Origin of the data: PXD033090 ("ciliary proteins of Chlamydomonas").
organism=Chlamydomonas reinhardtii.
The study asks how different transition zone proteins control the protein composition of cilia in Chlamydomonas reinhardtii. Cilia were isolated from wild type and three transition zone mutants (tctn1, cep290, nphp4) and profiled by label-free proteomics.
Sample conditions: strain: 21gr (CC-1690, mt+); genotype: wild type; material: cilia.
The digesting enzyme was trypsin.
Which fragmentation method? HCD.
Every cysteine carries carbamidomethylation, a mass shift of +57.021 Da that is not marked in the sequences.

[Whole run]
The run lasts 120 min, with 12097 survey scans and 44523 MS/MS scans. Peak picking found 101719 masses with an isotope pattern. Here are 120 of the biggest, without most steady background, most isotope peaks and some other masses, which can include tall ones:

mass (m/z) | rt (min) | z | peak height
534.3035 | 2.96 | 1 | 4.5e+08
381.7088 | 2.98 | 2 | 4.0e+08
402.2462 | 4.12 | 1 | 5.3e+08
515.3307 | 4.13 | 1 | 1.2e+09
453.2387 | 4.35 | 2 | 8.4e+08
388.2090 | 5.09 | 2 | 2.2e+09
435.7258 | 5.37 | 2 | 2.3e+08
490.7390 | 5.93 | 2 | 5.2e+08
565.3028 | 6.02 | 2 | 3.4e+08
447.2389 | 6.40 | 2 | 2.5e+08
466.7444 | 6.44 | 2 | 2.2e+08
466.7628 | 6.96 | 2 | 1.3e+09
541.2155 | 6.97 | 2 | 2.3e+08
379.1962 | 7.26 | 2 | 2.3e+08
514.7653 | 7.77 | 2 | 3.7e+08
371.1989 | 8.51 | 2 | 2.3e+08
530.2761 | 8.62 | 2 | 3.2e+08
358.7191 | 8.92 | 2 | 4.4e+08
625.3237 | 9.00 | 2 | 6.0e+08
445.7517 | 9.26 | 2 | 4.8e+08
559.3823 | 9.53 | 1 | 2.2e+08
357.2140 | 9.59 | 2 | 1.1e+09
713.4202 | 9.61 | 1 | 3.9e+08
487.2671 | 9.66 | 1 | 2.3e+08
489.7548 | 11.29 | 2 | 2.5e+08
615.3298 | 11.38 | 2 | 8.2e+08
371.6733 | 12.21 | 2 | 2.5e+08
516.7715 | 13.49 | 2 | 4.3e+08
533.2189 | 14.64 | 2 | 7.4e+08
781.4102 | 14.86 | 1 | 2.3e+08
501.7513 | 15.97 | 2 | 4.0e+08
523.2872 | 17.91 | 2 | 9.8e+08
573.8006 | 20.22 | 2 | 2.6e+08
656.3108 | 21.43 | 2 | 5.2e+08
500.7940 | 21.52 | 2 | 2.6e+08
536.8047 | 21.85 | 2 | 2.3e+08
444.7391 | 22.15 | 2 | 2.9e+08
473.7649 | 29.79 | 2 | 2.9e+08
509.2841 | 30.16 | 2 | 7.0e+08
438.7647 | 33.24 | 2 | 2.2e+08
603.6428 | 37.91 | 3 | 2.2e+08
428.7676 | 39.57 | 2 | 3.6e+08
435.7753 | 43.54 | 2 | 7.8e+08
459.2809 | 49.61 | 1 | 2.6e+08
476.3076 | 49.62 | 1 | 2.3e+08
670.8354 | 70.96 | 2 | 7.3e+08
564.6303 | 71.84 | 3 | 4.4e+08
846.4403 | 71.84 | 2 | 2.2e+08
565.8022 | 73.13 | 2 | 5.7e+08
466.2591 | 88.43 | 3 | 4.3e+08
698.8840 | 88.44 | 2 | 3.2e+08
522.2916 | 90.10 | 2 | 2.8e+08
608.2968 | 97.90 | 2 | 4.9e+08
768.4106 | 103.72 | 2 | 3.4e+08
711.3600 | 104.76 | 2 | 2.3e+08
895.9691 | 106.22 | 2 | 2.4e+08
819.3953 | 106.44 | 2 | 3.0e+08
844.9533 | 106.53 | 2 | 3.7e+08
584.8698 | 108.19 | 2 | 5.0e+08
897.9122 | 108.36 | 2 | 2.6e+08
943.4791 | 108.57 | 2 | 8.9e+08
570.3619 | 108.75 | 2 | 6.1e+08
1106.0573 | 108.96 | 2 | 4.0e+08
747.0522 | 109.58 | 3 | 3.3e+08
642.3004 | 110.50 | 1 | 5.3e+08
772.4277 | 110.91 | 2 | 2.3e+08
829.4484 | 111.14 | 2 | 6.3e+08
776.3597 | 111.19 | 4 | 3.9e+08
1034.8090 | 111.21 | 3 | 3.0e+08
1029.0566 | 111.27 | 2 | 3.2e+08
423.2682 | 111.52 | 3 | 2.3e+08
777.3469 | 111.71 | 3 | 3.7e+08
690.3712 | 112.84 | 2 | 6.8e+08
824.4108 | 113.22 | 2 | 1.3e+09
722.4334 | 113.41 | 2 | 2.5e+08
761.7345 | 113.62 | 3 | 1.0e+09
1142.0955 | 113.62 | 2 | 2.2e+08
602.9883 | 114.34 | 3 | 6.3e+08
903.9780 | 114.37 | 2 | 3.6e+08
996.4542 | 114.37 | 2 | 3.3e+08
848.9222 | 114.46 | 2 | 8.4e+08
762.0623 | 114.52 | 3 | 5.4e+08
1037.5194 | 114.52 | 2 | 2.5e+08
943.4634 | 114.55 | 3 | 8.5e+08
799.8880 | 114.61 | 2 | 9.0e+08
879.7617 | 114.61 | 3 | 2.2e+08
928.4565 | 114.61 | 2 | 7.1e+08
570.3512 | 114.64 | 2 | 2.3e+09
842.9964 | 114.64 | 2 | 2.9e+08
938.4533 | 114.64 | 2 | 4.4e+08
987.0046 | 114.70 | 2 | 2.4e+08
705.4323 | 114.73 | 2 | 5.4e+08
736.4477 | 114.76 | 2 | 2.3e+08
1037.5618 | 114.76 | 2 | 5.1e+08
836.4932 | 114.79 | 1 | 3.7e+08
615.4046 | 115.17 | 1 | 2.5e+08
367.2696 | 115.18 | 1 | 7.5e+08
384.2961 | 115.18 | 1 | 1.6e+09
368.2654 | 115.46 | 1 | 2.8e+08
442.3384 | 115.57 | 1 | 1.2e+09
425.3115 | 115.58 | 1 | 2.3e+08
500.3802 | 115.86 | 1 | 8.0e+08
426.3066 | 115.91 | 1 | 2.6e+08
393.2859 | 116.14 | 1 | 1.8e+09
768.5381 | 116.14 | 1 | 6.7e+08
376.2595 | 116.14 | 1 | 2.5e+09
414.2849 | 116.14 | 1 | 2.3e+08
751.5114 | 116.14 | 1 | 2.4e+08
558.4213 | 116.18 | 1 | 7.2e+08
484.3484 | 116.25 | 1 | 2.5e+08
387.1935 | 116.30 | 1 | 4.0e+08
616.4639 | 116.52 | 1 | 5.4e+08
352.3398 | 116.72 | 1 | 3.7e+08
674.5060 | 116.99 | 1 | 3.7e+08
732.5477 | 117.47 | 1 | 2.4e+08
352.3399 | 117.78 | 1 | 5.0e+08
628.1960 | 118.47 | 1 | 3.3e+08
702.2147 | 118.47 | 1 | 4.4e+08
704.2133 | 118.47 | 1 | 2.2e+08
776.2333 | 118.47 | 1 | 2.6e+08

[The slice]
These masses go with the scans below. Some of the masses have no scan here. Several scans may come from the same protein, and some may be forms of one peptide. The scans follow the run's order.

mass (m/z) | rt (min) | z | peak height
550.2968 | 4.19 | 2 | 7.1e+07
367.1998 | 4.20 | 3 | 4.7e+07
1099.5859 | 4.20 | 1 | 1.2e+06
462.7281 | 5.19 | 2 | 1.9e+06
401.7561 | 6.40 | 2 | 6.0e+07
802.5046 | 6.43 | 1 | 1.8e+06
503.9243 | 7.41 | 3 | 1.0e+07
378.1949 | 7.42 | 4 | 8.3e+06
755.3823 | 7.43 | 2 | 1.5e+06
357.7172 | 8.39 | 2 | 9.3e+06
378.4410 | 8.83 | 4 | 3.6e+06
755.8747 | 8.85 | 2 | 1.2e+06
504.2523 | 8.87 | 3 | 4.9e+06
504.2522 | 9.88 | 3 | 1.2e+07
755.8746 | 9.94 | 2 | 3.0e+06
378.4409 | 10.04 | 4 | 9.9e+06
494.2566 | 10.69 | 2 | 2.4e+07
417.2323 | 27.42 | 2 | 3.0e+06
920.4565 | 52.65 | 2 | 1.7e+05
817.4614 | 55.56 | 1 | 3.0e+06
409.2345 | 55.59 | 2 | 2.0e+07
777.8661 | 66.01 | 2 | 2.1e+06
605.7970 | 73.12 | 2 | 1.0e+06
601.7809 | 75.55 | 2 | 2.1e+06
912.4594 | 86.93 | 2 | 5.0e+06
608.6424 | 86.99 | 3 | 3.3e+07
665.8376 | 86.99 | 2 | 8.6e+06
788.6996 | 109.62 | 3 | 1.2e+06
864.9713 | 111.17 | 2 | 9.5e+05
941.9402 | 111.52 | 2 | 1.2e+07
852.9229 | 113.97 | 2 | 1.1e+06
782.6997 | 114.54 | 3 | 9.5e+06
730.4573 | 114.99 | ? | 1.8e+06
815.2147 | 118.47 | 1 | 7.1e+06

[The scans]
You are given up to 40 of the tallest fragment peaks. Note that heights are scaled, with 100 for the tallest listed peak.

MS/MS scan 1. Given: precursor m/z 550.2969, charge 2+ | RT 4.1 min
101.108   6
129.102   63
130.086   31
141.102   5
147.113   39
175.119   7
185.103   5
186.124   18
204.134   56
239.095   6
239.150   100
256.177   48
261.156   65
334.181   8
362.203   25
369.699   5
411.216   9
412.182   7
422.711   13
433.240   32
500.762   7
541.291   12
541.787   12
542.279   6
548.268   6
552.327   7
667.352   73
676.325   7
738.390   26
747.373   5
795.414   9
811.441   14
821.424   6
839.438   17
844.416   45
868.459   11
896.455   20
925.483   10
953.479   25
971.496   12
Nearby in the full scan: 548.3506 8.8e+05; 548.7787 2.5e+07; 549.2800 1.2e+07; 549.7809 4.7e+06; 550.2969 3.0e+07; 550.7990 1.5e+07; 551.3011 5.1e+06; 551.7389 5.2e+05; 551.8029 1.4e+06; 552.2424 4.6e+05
Top candidate: VRPAGADATGGK
Confidence: confident
Lower-ranked matches: n/a
Protein: Outer dynein arm protein 1 (ODA1, A8JF70)
Fragment annotation: [(239.15, "b2-NH3"), (667.35, "b7"), (261.16, "y3"), (129.10, "y1-H2O"), (204.13, "y2"), (256.18, "b2"), (844.42, "y10"), (147.11, "y1"), (433.24, "y5"), (130.09, "y1-NH3"), (738.39, "b8"), (362.20, "y4"), (953.48, "b11"), (896.46, "b10"), (186.12, "y2-H2O"), (839.44, "b9"), (811.44, "a9"), (422.71, "y10²⁺"), (541.79, "precursor-NH3²⁺"), (541.29, "precursor-H2O²⁺"), (868.46, "a10"), (925.48, "a11"), (411.22, "b9-H2O²⁺"), (334.18, "b7²⁺"), (412.18, "internal PAGAD"), (552.33, "b6"), (676.33, "y8"), (500.76, "y11²⁺"), (821.42, "b9-H2O"), (101.11, "imm(K)"), (548.27, "y6"), (369.70, "b8²⁺")]

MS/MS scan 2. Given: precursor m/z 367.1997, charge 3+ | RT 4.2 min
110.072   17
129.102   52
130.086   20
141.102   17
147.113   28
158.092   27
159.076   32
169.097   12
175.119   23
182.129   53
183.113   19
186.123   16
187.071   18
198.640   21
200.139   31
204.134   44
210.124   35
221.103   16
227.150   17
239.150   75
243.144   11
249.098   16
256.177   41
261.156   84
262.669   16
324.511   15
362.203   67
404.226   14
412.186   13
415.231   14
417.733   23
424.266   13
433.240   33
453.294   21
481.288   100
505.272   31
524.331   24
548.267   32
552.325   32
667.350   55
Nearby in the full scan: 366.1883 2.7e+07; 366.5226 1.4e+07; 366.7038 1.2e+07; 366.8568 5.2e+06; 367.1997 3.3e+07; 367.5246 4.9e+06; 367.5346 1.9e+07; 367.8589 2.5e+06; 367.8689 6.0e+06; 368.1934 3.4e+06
The same neutral mass as scan 1, in a different charge state and at about the same time. Shared peaks include scan 1's b6, b7, y1, y2, y3, y4, y5 and y6.
Top candidate: VRPAGADATGGK
Confidence: confident
Lower-ranked matches: n/a
Protein: Outer dynein arm protein 1 (ODA1, A8JF70)
Fragment annotation: [(481.29, "b5"), (261.16, "y3"), (239.15, "b2-NH3"), (362.20, "y4"), (667.35, "b7"), (129.10, "y1-H2O"), (204.13, "y2"), (256.18, "b2"), (433.24, "y5"), (548.27, "y6"), (159.08, "internal TG"), (552.33, "b6"), (147.11, "y1"), (524.33, "a6"), (453.29, "a5"), (130.09, "y1-NH3"), (187.07, "internal AD"), (141.10, "internal PA-CO"), (186.12, "y2-H2O"), (415.23, "y5-H2O"), (424.27, "b4"), (412.19, "internal PAGAD"), (169.10, "internal PA"), (243.14, "y3-H2O")]

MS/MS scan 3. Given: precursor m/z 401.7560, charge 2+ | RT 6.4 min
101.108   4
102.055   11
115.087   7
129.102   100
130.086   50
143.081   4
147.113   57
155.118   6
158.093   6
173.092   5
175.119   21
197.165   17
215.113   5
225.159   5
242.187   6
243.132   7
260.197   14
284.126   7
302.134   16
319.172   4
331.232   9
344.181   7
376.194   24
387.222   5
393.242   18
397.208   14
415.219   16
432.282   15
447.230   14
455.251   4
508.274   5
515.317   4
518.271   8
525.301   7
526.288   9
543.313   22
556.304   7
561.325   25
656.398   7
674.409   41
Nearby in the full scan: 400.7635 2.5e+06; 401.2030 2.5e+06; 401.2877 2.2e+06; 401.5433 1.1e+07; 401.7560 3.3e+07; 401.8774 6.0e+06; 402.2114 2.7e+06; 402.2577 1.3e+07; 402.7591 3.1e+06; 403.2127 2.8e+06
Top candidate: KLETAIK
Confidence: confident
Lower-ranked matches: n/a
Protein: Outer dynein arm protein 1 (ODA1, A8JF70)
Fragment annotation: [(129.10, "y1-H2O"), (147.11, "y1"), (130.09, "y1-NH3"), (674.41, "y6"), (561.33, "y5"), (543.31, "b5"), (393.24, "precursor-NH3²⁺"), (302.13, "internal ETA"), (415.22, "internal LETA"), (432.28, "y4"), (260.20, "y2"), (102.06, "imm(E)"), (526.29, "b5-NH3"), (331.23, "y3"), (344.18, "internal LET"), (525.30, "b5-H2O"), (243.13, "internal LE"), (284.13, "internal ETA-H2O"), (656.40, "b6"), (242.19, "b2"), (225.16, "b2-NH3"), (173.09, "internal TA"), (101.11, "a1"), (515.32, "a5"), (455.25, "b4-NH3")]
Looks chimeric with: KNLEAEAAGSGR, 3+, precursor 401.54. Ions: y1 175.12, y3 319.17, y4 376.19, y5 447.23, y6 518.27

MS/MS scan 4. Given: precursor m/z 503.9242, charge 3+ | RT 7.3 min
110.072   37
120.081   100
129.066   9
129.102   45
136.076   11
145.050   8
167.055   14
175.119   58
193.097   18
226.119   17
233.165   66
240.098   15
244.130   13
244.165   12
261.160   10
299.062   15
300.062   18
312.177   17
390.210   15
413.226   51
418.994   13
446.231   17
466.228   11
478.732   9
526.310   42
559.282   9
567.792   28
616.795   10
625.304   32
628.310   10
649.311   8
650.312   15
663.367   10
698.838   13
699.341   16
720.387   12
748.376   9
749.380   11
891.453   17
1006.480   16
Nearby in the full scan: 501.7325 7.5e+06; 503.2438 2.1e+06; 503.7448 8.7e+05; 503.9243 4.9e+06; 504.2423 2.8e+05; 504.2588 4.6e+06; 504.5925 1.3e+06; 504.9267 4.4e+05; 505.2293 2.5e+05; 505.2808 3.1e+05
Top candidate: LFDKDGNGHITHR
Confidence: confident
Lower-ranked matches: n/a
Protein: EF-hand domain-containing protein (CHLRE_03g178350v5, A0A2K3DXK0)
Fragment annotation: [(120.08, "imm(F)"), (233.17, "a2"), (175.12, "y1"), (413.23, "y3"), (526.31, "y4"), (110.07, "imm(H)"), (625.30, "y11²⁺"), (567.79, "y10²⁺"), (891.45, "y8"), (312.18, "y2"), (446.23, "y8²⁺"), (1006.48, "y9"), (699.34, "y12²⁺+i"), (698.84, "y12²⁺"), (244.13, "b4-NH3²⁺"), (720.39, "y6"), (466.23, "y12³⁺"), (616.80, "y11-NH3²⁺"), (261.16, "b2"), (663.37, "y5"), (559.28, "y10-NH3²⁺")]

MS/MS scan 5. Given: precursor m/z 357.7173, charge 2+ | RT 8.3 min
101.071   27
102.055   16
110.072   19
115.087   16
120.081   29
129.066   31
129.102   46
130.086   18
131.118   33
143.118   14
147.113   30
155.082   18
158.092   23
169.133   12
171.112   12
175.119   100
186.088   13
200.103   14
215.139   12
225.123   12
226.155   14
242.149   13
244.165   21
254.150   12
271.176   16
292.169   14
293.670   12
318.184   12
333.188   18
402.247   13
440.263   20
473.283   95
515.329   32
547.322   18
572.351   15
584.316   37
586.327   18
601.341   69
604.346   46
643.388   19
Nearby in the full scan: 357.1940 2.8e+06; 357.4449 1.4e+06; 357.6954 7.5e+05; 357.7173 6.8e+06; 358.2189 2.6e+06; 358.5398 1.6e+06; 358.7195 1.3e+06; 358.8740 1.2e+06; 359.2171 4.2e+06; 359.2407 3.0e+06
Top candidate: AAVGAGLR
Confidence: leaning
Lower-ranked matches: AVAQGLR (doubtful)
Another sequence also explains some of the peaks.
Fragment annotation, assuming the first: [(175.12, "y1"), (473.28, "y5"), (158.09, "y1-NH3"), (643.39, "y7"), (271.18, "y2-NH3"), (115.09, "a2"), (572.35, "y6"), (186.09, "internal GAG"), (242.15, "b3")]

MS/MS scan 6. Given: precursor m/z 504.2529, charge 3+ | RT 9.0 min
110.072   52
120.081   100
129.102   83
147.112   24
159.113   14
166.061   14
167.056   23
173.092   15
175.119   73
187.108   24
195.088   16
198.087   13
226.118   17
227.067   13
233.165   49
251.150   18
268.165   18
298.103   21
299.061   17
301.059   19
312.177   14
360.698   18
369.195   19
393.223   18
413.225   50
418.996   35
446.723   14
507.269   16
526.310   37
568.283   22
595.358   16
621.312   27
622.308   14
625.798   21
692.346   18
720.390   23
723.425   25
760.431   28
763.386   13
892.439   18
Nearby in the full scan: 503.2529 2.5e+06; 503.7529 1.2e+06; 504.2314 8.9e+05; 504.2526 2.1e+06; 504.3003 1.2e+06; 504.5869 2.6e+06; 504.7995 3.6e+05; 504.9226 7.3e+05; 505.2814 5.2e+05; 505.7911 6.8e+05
Relative to scan 4, this peptide measures about 0.99 Da heavier. The peaks in common include scan 4's y1, y2, y3, y4 and y6. Moved by the same mass, divided by the ion's charge: that scan's y8 to 892.44, y8²⁺ to 446.72, y10²⁺ to 568.28, y11²⁺ to 625.80.
Top candidate: LFDKDGN[+0.9840]GHITHR
Confidence: confident
Lower-ranked matches: n/a
Protein: EF-hand domain-containing protein (CHLRE_03g178350v5, A0A2K3DXK0)
Fragment annotation: [(120.08, "imm(F)"), (175.12, "y1"), (110.07, "imm(H)"), (413.23, "y3"), (233.17, "a2"), (526.31, "y4"), (720.39, "y6"), (568.28, "y10²⁺"), (625.80, "y11²⁺"), (360.70, "y6²⁺"), (892.44, "y8"), (251.15, "internal HI"), (195.09, "internal GH"), (312.18, "y2"), (446.72, "y8²⁺")]

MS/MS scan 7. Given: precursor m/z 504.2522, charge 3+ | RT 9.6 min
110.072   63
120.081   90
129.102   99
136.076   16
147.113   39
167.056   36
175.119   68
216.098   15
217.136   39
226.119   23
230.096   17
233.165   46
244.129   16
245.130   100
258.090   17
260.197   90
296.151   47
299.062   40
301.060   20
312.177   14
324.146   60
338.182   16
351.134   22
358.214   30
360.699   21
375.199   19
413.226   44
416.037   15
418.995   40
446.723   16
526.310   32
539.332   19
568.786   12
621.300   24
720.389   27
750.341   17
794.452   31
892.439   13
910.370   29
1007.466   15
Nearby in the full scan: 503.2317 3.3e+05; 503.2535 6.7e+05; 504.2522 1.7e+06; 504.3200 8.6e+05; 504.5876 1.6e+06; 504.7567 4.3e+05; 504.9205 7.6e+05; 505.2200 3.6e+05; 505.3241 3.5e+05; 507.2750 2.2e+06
Same precursor as scan 6. Shared peaks include that scan's y1, y2, y3, y4, y6, y6²⁺, y8 and y8²⁺.
Top candidate: LFDKDGN[+0.9840]GHITHR
Confidence: confident
Lower-ranked matches: n/a
Protein: EF-hand domain-containing protein (CHLRE_03g178350v5, A0A2K3DXK0)
Fragment annotation: [(120.08, "imm(F)"), (175.12, "y1"), (110.07, "imm(H)"), (233.17, "a2"), (413.23, "y3"), (526.31, "y4"), (720.39, "y6"), (360.70, "y6²⁺"), (244.13, "b4-NH3²⁺"), (446.72, "y8²⁺"), (1007.47, "y9"), (312.18, "y2"), (892.44, "y8")]

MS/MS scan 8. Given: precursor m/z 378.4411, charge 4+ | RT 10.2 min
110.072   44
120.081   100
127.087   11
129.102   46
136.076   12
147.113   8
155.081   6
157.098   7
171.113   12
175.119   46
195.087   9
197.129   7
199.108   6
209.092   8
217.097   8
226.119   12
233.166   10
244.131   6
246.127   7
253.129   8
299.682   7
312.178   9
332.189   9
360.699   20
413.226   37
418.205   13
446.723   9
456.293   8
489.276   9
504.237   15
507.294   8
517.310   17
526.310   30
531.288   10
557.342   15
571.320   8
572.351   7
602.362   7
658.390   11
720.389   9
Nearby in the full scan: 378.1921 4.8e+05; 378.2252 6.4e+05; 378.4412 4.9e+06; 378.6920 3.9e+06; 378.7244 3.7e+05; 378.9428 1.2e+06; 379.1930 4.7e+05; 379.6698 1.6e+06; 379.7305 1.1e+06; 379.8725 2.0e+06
Same neutral mass as scan 7, in a different charge state. Shared peaks include that scan's y1, y2, y3, y4, y6, y6²⁺ and y8²⁺.
Top candidate: LFDKDGN[+0.9840]GHITHR
Confidence: confident
Lower-ranked matches: n/a
Protein: EF-hand domain-containing protein (CHLRE_03g178350v5, A0A2K3DXK0)
Fragment annotation: [(120.08, "imm(F)"), (175.12, "y1"), (110.07, "imm(H)"), (413.23, "y3"), (526.31, "y4"), (360.70, "y6²⁺"), (504.24, "y9²⁺"), (233.17, "a2"), (332.19, "y5²⁺"), (720.39, "y6"), (446.72, "y8²⁺"), (195.09, "internal GH"), (312.18, "y2"), (244.13, "b4-NH3²⁺")]

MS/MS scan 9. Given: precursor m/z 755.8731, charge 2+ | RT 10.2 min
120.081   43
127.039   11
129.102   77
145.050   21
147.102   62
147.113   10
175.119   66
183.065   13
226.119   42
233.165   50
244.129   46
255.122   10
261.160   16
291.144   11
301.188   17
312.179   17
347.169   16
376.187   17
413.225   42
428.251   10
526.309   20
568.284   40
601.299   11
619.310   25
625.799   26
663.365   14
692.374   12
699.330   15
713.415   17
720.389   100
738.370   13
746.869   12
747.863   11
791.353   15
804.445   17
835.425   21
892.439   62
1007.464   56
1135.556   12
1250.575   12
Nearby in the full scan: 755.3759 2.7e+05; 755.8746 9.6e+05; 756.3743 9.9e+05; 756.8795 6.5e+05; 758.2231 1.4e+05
The same neutral mass as scan 7, in a different charge state. Recurring here: that scan's y1, y2, y3, y4, y6, y8 and y9.
Top candidate: LFDKDGN[+0.9840]GHITHR
Confidence: confident
Lower-ranked matches: n/a
Protein: EF-hand domain-containing protein (CHLRE_03g178350v5, A0A2K3DXK0)
Fragment annotation: [(720.39, "y6"), (175.12, "y1"), (892.44, "y8"), (1007.46, "y9"), (233.17, "a2"), (244.13, "internal DK"), (120.08, "imm(F)"), (413.23, "y3"), (568.28, "y10²⁺"), (625.80, "y11²⁺"), (619.31, "b5"), (835.43, "y7"), (526.31, "y4"), (376.19, "b3"), (312.18, "y2"), (261.16, "b2"), (699.33, "y12²⁺"), (791.35, "b7"), (663.37, "y5"), (1250.58, "y11"), (1135.56, "y10"), (746.87, "precursor-H2O²⁺"), (601.30, "b5-H2O")]

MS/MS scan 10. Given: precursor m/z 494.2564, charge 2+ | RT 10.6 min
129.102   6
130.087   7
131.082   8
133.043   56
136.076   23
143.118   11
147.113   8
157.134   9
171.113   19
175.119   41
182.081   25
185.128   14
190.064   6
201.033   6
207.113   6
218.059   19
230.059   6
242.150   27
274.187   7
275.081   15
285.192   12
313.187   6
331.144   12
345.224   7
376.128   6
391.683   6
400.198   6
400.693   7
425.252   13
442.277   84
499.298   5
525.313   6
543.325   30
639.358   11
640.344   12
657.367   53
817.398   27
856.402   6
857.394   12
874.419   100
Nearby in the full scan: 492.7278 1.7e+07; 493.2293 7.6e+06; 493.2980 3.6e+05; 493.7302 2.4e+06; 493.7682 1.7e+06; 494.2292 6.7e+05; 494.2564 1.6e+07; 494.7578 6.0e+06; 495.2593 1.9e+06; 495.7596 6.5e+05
Top candidate: IGCNTPAVR
Confidence: confident
Lower-ranked matches: n/a
Protein: Outer dynein arm protein 1 (ODA1, A8JF70)
Fragment annotation: [(874.42, "y8"), (442.28, "y4"), (133.04, "imm(C(cam))"), (657.37, "y6"), (175.12, "y1"), (543.33, "y5"), (817.40, "y7"), (171.11, "b2"), (218.06, "internal GC"), (275.08, "internal CN"), (425.25, "y4-NH3"), (857.39, "y8-NH3"), (331.14, "b3"), (640.34, "y6-NH3"), (639.36, "y6-H2O"), (143.12, "a2"), (400.69, "y7-NH3²⁺"), (345.22, "y3"), (274.19, "y2"), (190.06, "internal GC-CO"), (376.13, "internal CNT"), (525.31, "y5-H2O"), (856.40, "y8-H2O"), (400.20, "y7-H2O²⁺")]

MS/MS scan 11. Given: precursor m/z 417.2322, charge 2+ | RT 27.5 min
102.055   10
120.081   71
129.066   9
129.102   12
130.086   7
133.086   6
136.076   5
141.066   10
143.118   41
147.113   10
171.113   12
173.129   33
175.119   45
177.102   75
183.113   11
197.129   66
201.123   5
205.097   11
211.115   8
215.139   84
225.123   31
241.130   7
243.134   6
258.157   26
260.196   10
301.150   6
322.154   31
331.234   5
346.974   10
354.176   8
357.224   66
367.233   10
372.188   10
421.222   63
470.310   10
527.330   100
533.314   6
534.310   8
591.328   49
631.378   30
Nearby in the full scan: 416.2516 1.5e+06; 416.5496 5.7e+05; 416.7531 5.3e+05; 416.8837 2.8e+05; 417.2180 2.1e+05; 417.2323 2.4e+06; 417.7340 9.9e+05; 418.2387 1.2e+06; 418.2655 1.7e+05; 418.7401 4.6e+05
Top candidate: ELGLVM[+15.9949]R
Confidence: confident
Lower-ranked matches: n/a
Protein: EF-hand domain-containing protein (CHLRE_03g178350v5, A0A2K3DXK0)
Fragment annotation: [(527.33, "y5-CH4SO"), (215.14, "a2"), (357.22, "y3-CH4SO"), (421.22, "y3"), (591.33, "y5"), (175.12, "y1"), (225.12, "b2-H2O"), (322.15, "y2"), (258.16, "y2-CH4SO"), (102.06, "a1"), (470.31, "y4-CH4SO"), (534.31, "y4"), (243.13, "b2")]

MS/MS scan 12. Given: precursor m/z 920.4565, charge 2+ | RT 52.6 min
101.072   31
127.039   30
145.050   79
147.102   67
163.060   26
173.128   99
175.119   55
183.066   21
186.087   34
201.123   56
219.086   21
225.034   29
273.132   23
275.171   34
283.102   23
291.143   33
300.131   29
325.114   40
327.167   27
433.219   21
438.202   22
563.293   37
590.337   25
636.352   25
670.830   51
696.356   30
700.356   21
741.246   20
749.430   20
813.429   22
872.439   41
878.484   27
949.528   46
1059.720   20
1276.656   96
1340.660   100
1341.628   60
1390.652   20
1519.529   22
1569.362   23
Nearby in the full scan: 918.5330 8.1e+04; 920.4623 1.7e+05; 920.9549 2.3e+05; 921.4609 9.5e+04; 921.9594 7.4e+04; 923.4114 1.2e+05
Top candidate: SLGQNPTEAELHQM[+15.9949]IR
Confidence: fairly confident
Lower-ranked matches: n/a
Protein: EF-hand domain-containing protein (CHLRE_03g178350v5, A0A2K3DXK0)
Fragment annotation: [(1340.66, "y11"), (173.13, "a2"), (1276.66, "y11-CH4SO"), (201.12, "b2"), (175.12, "y1"), (670.83, "y11²⁺"), (563.29, "y4"), (101.07, "imm(Q)"), (300.13, "internal GQN"), (878.48, "y7-CH4SO"), (813.43, "y6"), (700.36, "y5")]

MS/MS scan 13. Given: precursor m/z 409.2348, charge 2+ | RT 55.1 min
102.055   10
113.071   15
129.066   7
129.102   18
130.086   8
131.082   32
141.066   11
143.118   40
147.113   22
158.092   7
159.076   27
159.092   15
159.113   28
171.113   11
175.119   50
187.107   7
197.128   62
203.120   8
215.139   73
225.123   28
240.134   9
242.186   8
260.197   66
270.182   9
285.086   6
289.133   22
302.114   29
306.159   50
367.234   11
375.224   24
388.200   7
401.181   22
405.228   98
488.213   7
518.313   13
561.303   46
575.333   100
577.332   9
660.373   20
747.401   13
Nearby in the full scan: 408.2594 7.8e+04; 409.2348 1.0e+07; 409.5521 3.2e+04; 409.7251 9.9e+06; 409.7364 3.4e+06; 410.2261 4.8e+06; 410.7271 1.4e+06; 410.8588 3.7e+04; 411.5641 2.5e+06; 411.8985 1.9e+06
Against scan 11, this peptide measures about 15.99 Da lighter. Shared peaks include that scan's y1. Shifted by that mass: scan 11's y2 to 306.16, y3 to 405.23, y4 to 518.31, y5 to 575.33.
Top candidate: ELGLVMR
Confidence: confident
Lower-ranked matches: n/a
Protein: EF-hand domain-containing protein (CHLRE_03g178350v5, A0A2K3DXK0)
Fragment annotation: [(575.33, "y5"), (405.23, "y3"), (215.14, "a2"), (175.12, "y1"), (306.16, "y2"), (143.12, "internal LG-CO"), (225.12, "b2-H2O"), (289.13, "y2-NH3"), (518.31, "y4"), (171.11, "internal LG"), (102.06, "a1"), (270.18, "internal GLV"), (158.09, "y1-NH3"), (388.20, "y3-NH3")]

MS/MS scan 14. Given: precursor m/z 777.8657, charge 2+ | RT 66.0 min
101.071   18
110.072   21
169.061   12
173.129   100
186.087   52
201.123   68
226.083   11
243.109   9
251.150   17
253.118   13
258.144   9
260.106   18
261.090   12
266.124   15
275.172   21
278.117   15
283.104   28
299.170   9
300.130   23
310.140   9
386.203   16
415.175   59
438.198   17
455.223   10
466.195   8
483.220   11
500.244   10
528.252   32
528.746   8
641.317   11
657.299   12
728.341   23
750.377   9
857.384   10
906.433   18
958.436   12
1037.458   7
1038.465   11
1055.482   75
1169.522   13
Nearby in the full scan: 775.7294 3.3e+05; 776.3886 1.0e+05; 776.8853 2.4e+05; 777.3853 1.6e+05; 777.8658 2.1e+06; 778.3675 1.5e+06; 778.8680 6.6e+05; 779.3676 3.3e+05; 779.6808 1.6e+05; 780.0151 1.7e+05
Compared with scan 12, the neutral mass is about 285.18 Da lighter. Shared peaks include scan 12's b2. Shifted by that mass: scan 12's y4 to 278.12 (y2 here), y5 to 415.18 (y3 here), y6 to 528.25 (y4 here), y11 to 1055.48 (y9 here).
Top candidate: SLGQNPTEAELHQM
Confidence: confident
Lower-ranked matches: n/a
Protein: EF-hand domain-containing protein (CHLRE_03g178350v5, A0A2K3DXK0)
Fragment annotation: [(173.13, "a2"), (1055.48, "y9"), (201.12, "b2"), (415.18, "y3"), (186.09, "internal GQ"), (528.25, "y4"), (300.13, "internal GQN"), (728.34, "y6"), (110.07, "imm(H)"), (260.11, "y2-H2O"), (101.07, "imm(Q)"), (251.15, "internal LH"), (386.20, "b4"), (266.12, "internal HQ"), (278.12, "y2"), (1169.52, "y10"), (958.44, "y8"), (261.09, "y2-NH3"), (657.30, "y5"), (1038.47, "y9-NH3"), (483.22, "b5-NH3"), (641.32, "internal PTEAEL"), (500.24, "b5"), (857.38, "y7"), (299.17, "internal LGQ"), (243.11, "internal QN"), (258.14, "b3"), (1037.46, "y9-H2O")]

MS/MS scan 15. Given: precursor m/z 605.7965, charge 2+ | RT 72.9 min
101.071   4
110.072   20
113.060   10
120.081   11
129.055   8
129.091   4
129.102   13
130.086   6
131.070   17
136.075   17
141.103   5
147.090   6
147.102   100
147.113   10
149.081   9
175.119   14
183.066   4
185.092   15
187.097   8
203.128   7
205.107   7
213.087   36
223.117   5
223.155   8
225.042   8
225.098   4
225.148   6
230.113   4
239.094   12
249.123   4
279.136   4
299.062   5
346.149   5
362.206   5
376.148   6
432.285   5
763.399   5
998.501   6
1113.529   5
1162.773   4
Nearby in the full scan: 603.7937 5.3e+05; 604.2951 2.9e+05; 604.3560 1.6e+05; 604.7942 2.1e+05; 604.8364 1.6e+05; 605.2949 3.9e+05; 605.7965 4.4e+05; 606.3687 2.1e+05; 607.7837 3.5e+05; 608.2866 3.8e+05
Top candidate: no confident match

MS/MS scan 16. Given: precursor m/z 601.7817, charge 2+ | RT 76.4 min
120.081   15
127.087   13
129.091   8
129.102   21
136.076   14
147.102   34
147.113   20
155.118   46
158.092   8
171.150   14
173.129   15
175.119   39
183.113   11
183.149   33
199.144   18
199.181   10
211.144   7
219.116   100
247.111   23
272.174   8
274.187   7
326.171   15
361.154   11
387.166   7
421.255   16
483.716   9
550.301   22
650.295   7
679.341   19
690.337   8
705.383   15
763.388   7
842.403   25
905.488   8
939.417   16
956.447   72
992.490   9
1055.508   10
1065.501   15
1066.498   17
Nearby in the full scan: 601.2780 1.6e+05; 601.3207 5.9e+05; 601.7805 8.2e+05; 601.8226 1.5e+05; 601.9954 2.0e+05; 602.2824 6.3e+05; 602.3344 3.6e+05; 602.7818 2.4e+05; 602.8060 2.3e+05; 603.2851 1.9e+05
Top candidate: M[+15.9949]VNYEEFVR
Confidence: confident
Lower-ranked matches: n/a
Protein: EF-hand domain-containing protein (CHLRE_03g178350v5, A0A2K3DXK0)
Fragment annotation: [(219.12, "a2"), (956.45, "y7"), (175.12, "y1"), (842.40, "y6"), (247.11, "b2"), (550.30, "y4"), (679.34, "y5"), (939.42, "y7-NH3"), (421.26, "y3"), (120.08, "imm(F)"), (136.08, "imm(Y)"), (183.11, "b2-CH4SO"), (361.15, "b3"), (1055.51, "y8"), (158.09, "y1-NH3"), (274.19, "y2")]

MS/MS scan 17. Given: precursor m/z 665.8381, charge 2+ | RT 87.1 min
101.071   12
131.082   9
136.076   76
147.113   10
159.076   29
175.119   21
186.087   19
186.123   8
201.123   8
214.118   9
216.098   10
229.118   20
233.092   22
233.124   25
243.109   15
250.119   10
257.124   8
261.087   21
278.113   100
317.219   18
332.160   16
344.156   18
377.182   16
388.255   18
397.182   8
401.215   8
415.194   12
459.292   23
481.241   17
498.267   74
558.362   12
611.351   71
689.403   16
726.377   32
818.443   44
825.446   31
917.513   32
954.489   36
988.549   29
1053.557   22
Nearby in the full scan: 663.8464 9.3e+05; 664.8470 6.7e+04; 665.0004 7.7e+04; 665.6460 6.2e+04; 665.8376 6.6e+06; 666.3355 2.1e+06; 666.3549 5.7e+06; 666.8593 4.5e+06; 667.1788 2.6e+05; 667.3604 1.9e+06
Top candidate: YNVEVDLPPER
Confidence: confident
Lower-ranked matches: n/a
Protein: EF-hand domain-containing protein (CHLRE_03g178350v5, A0A2K3DXK0)
Fragment annotation: [(278.11, "b2"), (136.08, "imm(Y)"), (498.27, "y4"), (611.35, "y5"), (954.49, "y8"), (726.38, "y6"), (825.45, "y7"), (1053.56, "y9"), (261.09, "b2-NH3"), (175.12, "y1"), (229.12, "internal VE"), (481.24, "y4-NH3"), (377.18, "b3"), (250.12, "a2"), (214.12, "internal NV"), (401.22, "y3"), (186.12, "internal NV-CO"), (201.12, "internal VE-CO")]

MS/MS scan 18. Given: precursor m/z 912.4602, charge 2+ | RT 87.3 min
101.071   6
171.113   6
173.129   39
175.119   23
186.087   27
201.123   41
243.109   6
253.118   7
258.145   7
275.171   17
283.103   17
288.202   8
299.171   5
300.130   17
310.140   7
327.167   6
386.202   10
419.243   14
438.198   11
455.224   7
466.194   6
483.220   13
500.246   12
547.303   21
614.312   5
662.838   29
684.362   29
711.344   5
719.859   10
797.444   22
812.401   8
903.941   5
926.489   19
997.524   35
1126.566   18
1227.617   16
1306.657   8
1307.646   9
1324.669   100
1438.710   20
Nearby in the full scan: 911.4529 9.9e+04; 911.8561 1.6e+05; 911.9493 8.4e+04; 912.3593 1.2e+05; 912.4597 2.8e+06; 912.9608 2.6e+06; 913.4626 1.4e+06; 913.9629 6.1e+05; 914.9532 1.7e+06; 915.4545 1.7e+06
Against scan 12, the neutral mass is about 15.99 Da lighter. Shared peaks include that scan's b2 and y1. Shifted by that mass, divided by the ion's charge: scan 12's y4 to 547.30, y5 to 684.36, y6 to 797.44, y11 to 1324.67, y11²⁺ to 662.84.
Top candidate: SLGQNPTEAELHQMIR
Confidence: confident
Lower-ranked matches: n/a
Protein: EF-hand domain-containing protein (CHLRE_03g178350v5, A0A2K3DXK0)
Fragment annotation: [(1324.67, "y11"), (201.12, "b2"), (173.13, "a2"), (997.52, "y8"), (684.36, "y5"), (662.84, "y11²⁺"), (186.09, "internal GQ"), (175.12, "y1"), (797.44, "y6"), (547.30, "y4"), (1438.71, "y12"), (926.49, "y7"), (1126.57, "y9"), (300.13, "internal GQN"), (1227.62, "y10"), (419.24, "y3"), (483.22, "b5-NH3"), (500.25, "b5"), (386.20, "b4"), (719.86, "y12²⁺"), (1307.65, "y11-NH3"), (812.40, "y14²⁺"), (288.20, "y2"), (1306.66, "y11-H2O"), (258.15, "b3"), (101.07, "imm(Q)"), (243.11, "internal QN"), (171.11, "internal LG"), (903.94, "precursor-NH3²⁺"), (614.31, "y10²⁺"), (299.17, "internal LGQ"), (711.34, "y12-NH3²⁺")]

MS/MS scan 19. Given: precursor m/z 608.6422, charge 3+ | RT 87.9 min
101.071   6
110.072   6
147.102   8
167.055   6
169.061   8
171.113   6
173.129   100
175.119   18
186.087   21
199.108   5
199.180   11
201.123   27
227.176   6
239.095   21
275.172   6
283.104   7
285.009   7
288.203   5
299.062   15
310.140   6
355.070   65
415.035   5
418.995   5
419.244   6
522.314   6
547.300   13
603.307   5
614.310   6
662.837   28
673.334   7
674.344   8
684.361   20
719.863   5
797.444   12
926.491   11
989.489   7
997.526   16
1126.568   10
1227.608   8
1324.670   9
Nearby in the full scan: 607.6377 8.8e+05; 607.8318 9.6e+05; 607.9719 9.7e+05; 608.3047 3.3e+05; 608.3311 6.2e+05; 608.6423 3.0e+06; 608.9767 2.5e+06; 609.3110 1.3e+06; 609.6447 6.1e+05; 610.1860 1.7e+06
Same neutral mass as scan 18, at another charge. The peaks in common include that scan's y7, y8, y9, y10, y10²⁺, y11, y11²⁺ and y12²⁺.
Top candidate: SLGQNPTEAELHQMIR
Confidence: confident
Lower-ranked matches: n/a
Protein: EF-hand domain-containing protein (CHLRE_03g178350v5, A0A2K3DXK0)
Fragment annotation: [(173.13, "a2"), (662.84, "y11²⁺"), (201.12, "b2"), (186.09, "internal GQ"), (684.36, "y5"), (175.12, "y1"), (997.53, "y8"), (547.30, "y4"), (797.44, "y6"), (926.49, "y7"), (1126.57, "y9"), (1324.67, "y11"), (1227.61, "y10"), (614.31, "y10²⁺"), (110.07, "imm(H)"), (171.11, "internal LG"), (419.24, "y3"), (101.07, "imm(Q)"), (719.86, "y12²⁺"), (288.20, "y2"), (199.11, "internal PT")]

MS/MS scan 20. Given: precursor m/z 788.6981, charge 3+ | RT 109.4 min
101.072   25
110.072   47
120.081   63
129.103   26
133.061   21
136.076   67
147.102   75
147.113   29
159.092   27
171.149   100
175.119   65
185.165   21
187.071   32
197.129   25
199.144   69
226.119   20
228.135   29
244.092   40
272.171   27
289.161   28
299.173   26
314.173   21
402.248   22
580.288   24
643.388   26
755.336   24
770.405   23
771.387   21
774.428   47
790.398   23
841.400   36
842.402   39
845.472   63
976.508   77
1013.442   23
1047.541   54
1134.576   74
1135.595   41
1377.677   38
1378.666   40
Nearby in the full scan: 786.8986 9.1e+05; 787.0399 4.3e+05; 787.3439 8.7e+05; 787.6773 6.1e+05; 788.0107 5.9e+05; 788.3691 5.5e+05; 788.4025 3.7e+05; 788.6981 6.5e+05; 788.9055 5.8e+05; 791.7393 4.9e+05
Top candidate: HVMCNLGEALTEQEVEDM[+15.9949]IK as its M+2 isotope
Confidence: doubtful
Lower-ranked matches: n/a
Protein: EF-hand domain-containing protein (CHLRE_03g178350v5, A0A2K3DXK0), if the peptide is right
Fragment annotation: [(110.07, "imm(H)"), (147.11, "y1"), (129.10, "y1-H2O"), (101.07, "imm(Q)"), (755.34, "b6")]

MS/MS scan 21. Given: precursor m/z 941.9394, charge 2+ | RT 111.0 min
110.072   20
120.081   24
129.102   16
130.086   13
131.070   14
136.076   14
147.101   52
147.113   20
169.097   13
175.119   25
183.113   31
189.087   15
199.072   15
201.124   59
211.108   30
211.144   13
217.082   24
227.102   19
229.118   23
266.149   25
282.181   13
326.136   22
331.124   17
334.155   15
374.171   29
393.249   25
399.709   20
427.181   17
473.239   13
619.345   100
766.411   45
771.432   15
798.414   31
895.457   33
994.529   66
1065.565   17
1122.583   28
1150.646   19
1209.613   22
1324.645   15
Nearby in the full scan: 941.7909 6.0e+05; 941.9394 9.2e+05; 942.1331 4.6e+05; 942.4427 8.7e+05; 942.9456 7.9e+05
Top candidate: EVDTNDSGAVEFPEFVK
Confidence: confident
Lower-ranked matches: n/a
Protein: EF-hand domain-containing protein (CHLRE_03g178350v5, A0A2K3DXK0)
Fragment annotation: [(619.35, "y5"), (994.53, "y8"), (201.12, "a2"), (766.41, "y6"), (895.46, "y7"), (211.11, "b2-H2O"), (374.17, "internal EFP"), (1122.58, "y10"), (393.25, "y3"), (120.08, "imm(F)"), (217.08, "internal DT"), (229.12, "b2"), (1209.61, "y11"), (326.14, "b3-H2O"), (147.11, "y1"), (227.10, "internal PE"), (427.18, "b4-H2O"), (1065.57, "y9"), (331.12, "internal DTN"), (129.10, "y1-H2O"), (189.09, "internal DT-CO"), (1324.65, "y12"), (199.07, "internal DT-H2O"), (473.24, "internal VEFP"), (130.09, "y1-NH3")]

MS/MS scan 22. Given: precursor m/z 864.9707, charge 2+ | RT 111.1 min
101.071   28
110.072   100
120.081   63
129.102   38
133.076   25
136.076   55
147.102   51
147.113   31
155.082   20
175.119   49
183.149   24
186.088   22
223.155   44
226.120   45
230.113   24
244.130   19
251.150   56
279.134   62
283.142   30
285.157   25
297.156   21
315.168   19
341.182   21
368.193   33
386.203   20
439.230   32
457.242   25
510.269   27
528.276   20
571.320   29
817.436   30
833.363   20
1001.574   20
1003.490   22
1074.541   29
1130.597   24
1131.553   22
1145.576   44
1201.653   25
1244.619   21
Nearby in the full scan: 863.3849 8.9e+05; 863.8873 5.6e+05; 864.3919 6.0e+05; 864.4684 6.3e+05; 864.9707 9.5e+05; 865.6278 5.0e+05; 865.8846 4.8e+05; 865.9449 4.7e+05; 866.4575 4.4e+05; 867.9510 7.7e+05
Top candidate: ATAAAAAAEAATAAAAVGAVK as its M+1 isotope
Confidence: fairly confident
Lower-ranked matches: n/a
Protein: EF-hand domain-containing protein (CHLRE_07g314800v5, A0A2K3DIL5)
Fragment annotation: [(226.12, "b3-H2O"), (129.10, "y1-H2O"), (368.19, "b5-H2O"), (439.23, "b6-H2O"), (147.11, "y1"), (510.27, "b7-H2O"), (457.24, "b6"), (285.16, "internal AAAA"), (297.16, "b4-H2O"), (386.20, "b5"), (155.08, "b2-H2O"), (528.28, "b7"), (244.13, "b3"), (315.17, "b4")]

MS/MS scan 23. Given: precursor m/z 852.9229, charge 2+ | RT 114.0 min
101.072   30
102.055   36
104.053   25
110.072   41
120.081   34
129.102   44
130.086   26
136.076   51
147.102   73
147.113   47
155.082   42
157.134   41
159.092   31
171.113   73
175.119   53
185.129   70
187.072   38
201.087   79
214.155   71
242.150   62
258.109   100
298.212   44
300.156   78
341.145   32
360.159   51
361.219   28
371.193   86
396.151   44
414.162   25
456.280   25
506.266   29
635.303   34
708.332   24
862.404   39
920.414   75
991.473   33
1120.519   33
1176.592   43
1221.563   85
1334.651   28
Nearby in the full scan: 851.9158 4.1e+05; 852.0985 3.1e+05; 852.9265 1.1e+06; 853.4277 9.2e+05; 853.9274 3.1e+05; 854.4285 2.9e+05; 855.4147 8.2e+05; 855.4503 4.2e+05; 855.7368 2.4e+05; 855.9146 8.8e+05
Top candidate: LGEALTEQEVEDMIK
Confidence: confident
Lower-ranked matches: n/a
Protein: EF-hand domain-containing protein (CHLRE_03g178350v5, A0A2K3DXK0)
Fragment annotation: [(258.11, "internal GEA"), (371.19, "b4"), (1221.56, "y10"), (300.16, "b3"), (171.11, "b2"), (360.16, "internal DMI"), (147.11, "y1"), (129.10, "y1-H2O"), (102.06, "imm(E)"), (635.30, "y5"), (991.47, "y8"), (1120.52, "y9"), (101.07, "imm(Q)"), (506.27, "y4"), (1334.65, "y11"), (130.09, "y1-NH3"), (104.05, "imm(M)")]

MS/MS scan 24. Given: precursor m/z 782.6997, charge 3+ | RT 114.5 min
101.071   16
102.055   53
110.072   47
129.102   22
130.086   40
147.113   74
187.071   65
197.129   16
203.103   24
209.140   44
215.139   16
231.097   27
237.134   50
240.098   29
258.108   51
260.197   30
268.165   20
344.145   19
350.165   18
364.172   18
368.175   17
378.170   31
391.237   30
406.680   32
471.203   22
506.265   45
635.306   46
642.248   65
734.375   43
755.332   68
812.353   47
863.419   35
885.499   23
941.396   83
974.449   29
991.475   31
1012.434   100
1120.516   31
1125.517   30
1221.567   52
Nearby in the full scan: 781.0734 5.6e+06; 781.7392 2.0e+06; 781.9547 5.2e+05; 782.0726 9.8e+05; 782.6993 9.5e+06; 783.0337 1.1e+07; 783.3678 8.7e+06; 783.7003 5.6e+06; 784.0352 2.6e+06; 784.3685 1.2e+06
Relative to scan 23, this peptide measures about 641.25 Da heavier. Shared peaks include that scan's y1, y4, y5, y8, y9 and y10. Moved by the same mass: scan 23's b2 to 812.35 (b7 here), b3 to 941.40 (b8 here), b4 to 1012.43 (b9 here).
Top candidate: HVMCNLGEALTEQEVEDMIK
Confidence: confident
Lower-ranked matches: n/a
Protein: EF-hand domain-containing protein (CHLRE_03g178350v5, A0A2K3DXK0)
Fragment annotation: [(1012.43, "b9"), (941.40, "b8"), (147.11, "y1"), (755.33, "b6"), (642.25, "b5"), (187.07, "internal GE"), (102.06, "imm(E)"), (1221.57, "y10"), (258.11, "internal EQ"), (237.13, "b2"), (110.07, "imm(H)"), (812.35, "b7"), (635.31, "y5"), (506.27, "y4"), (209.14, "a2"), (734.38, "y6"), (130.09, "y1-NH3"), (863.42, "y7"), (406.68, "b7²⁺"), (378.17, "b6²⁺"), (1120.52, "y9"), (991.48, "y8"), (260.20, "y2"), (391.24, "y3"), (1125.52, "b10"), (974.45, "y8-NH3"), (240.10, "internal EQ-H2O"), (231.10, "internal TE"), (203.10, "internal TE-CO"), (129.10, "y1-H2O"), (471.20, "b8²⁺"), (344.15, "internal VED"), (350.17, "b3-H2O"), (368.18, "b3"), (197.13, "internal LT-H2O"), (101.07, "imm(Q)"), (215.14, "internal LT")]

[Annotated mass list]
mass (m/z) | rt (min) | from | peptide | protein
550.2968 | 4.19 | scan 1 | VRPAGADATGGK | ODA1
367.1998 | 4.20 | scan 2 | VRPAGADATGGK | ODA1
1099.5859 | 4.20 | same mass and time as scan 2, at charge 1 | VRPAGADATGGK | ODA1
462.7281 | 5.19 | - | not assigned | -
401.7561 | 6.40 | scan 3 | KLETAIK | ODA1
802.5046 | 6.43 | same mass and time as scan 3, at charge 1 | KLETAIK | ODA1
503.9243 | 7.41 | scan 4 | LFDKDGNGHITHR | EF-hand domain-containing protein (A0A2K3DXK0)
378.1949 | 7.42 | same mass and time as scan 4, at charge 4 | LFDKDGNGHITHR | EF-hand domain-containing protein (A0A2K3DXK0)
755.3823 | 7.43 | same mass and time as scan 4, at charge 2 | LFDKDGNGHITHR | EF-hand domain-containing protein (A0A2K3DXK0)
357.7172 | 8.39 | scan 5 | AAVGAGLR (uncertain) | -
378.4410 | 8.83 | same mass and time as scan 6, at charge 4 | LFDKDGN[+0.9840]GHITHR | EF-hand domain-containing protein (A0A2K3DXK0)
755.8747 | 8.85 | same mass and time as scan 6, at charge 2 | LFDKDGN[+0.9840]GHITHR | EF-hand domain-containing protein (A0A2K3DXK0)
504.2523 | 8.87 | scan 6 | LFDKDGN[+0.9840]GHITHR | EF-hand domain-containing protein (A0A2K3DXK0)
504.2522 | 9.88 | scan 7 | LFDKDGN[+0.9840]GHITHR | EF-hand domain-containing protein (A0A2K3DXK0)
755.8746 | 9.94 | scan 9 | LFDKDGN[+0.9840]GHITHR | EF-hand domain-containing protein (A0A2K3DXK0)
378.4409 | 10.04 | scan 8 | LFDKDGN[+0.9840]GHITHR | EF-hand domain-containing protein (A0A2K3DXK0)
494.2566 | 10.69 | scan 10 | IGCNTPAVR | ODA1
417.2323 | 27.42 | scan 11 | ELGLVM[+15.9949]R | EF-hand domain-containing protein (A0A2K3DXK0)
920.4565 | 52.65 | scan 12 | SLGQNPTEAELHQM[+15.9949]IR | EF-hand domain-containing protein (A0A2K3DXK0)
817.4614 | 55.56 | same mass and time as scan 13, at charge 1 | ELGLVMR | EF-hand domain-containing protein (A0A2K3DXK0)
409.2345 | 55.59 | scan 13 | ELGLVMR | EF-hand domain-containing protein (A0A2K3DXK0)
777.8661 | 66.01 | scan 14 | SLGQNPTEAELHQM | EF-hand domain-containing protein (A0A2K3DXK0)
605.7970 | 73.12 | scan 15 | not assigned | -
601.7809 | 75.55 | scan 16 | M[+15.9949]VNYEEFVR | EF-hand domain-containing protein (A0A2K3DXK0)
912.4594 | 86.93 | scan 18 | SLGQNPTEAELHQMIR | EF-hand domain-containing protein (A0A2K3DXK0)
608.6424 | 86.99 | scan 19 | SLGQNPTEAELHQMIR | EF-hand domain-containing protein (A0A2K3DXK0)
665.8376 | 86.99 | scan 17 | YNVEVDLPPER | EF-hand domain-containing protein (A0A2K3DXK0)
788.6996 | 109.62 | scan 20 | HVMCNLGEALTEQEVEDM[+15.9949]IK as its M+2 isotope (only a guess) | EF-hand domain-containing protein (A0A2K3DXK0), if the peptide is right
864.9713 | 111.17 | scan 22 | ATAAAAAAEAATAAAAVGAVK as its M+1 isotope | EF-hand domain-containing protein (A0A2K3DIL5)
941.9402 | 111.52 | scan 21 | EVDTNDSGAVEFPEFVK | EF-hand domain-containing protein (A0A2K3DXK0)
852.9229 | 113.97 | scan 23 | LGEALTEQEVEDMIK | EF-hand domain-containing protein (A0A2K3DXK0)
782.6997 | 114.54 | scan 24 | HVMCNLGEALTEQEVEDMIK | EF-hand domain-containing protein (A0A2K3DXK0)
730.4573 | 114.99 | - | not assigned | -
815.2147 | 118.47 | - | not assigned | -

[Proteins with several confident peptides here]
- Scans 1, 2, 3 and 10: 3 peptides of Outer dynein arm protein 1 (ODA1, A8JF70). These scans cover residues 417-425 and 527-545 of its 552 residues.
- Scans 4, 6, 7, 8, 9, 11, 12, 13, 14, 16, 17, 18, 19, 21, 23 and 24: 9 peptides of EF-hand domain-containing protein (CHLRE_03g178350v5, A0A2K3DXK0). These scans cover residues 6-16, 26-78, 116-135 and 144-152 of its 157 residues. Scan 20 may belong here too.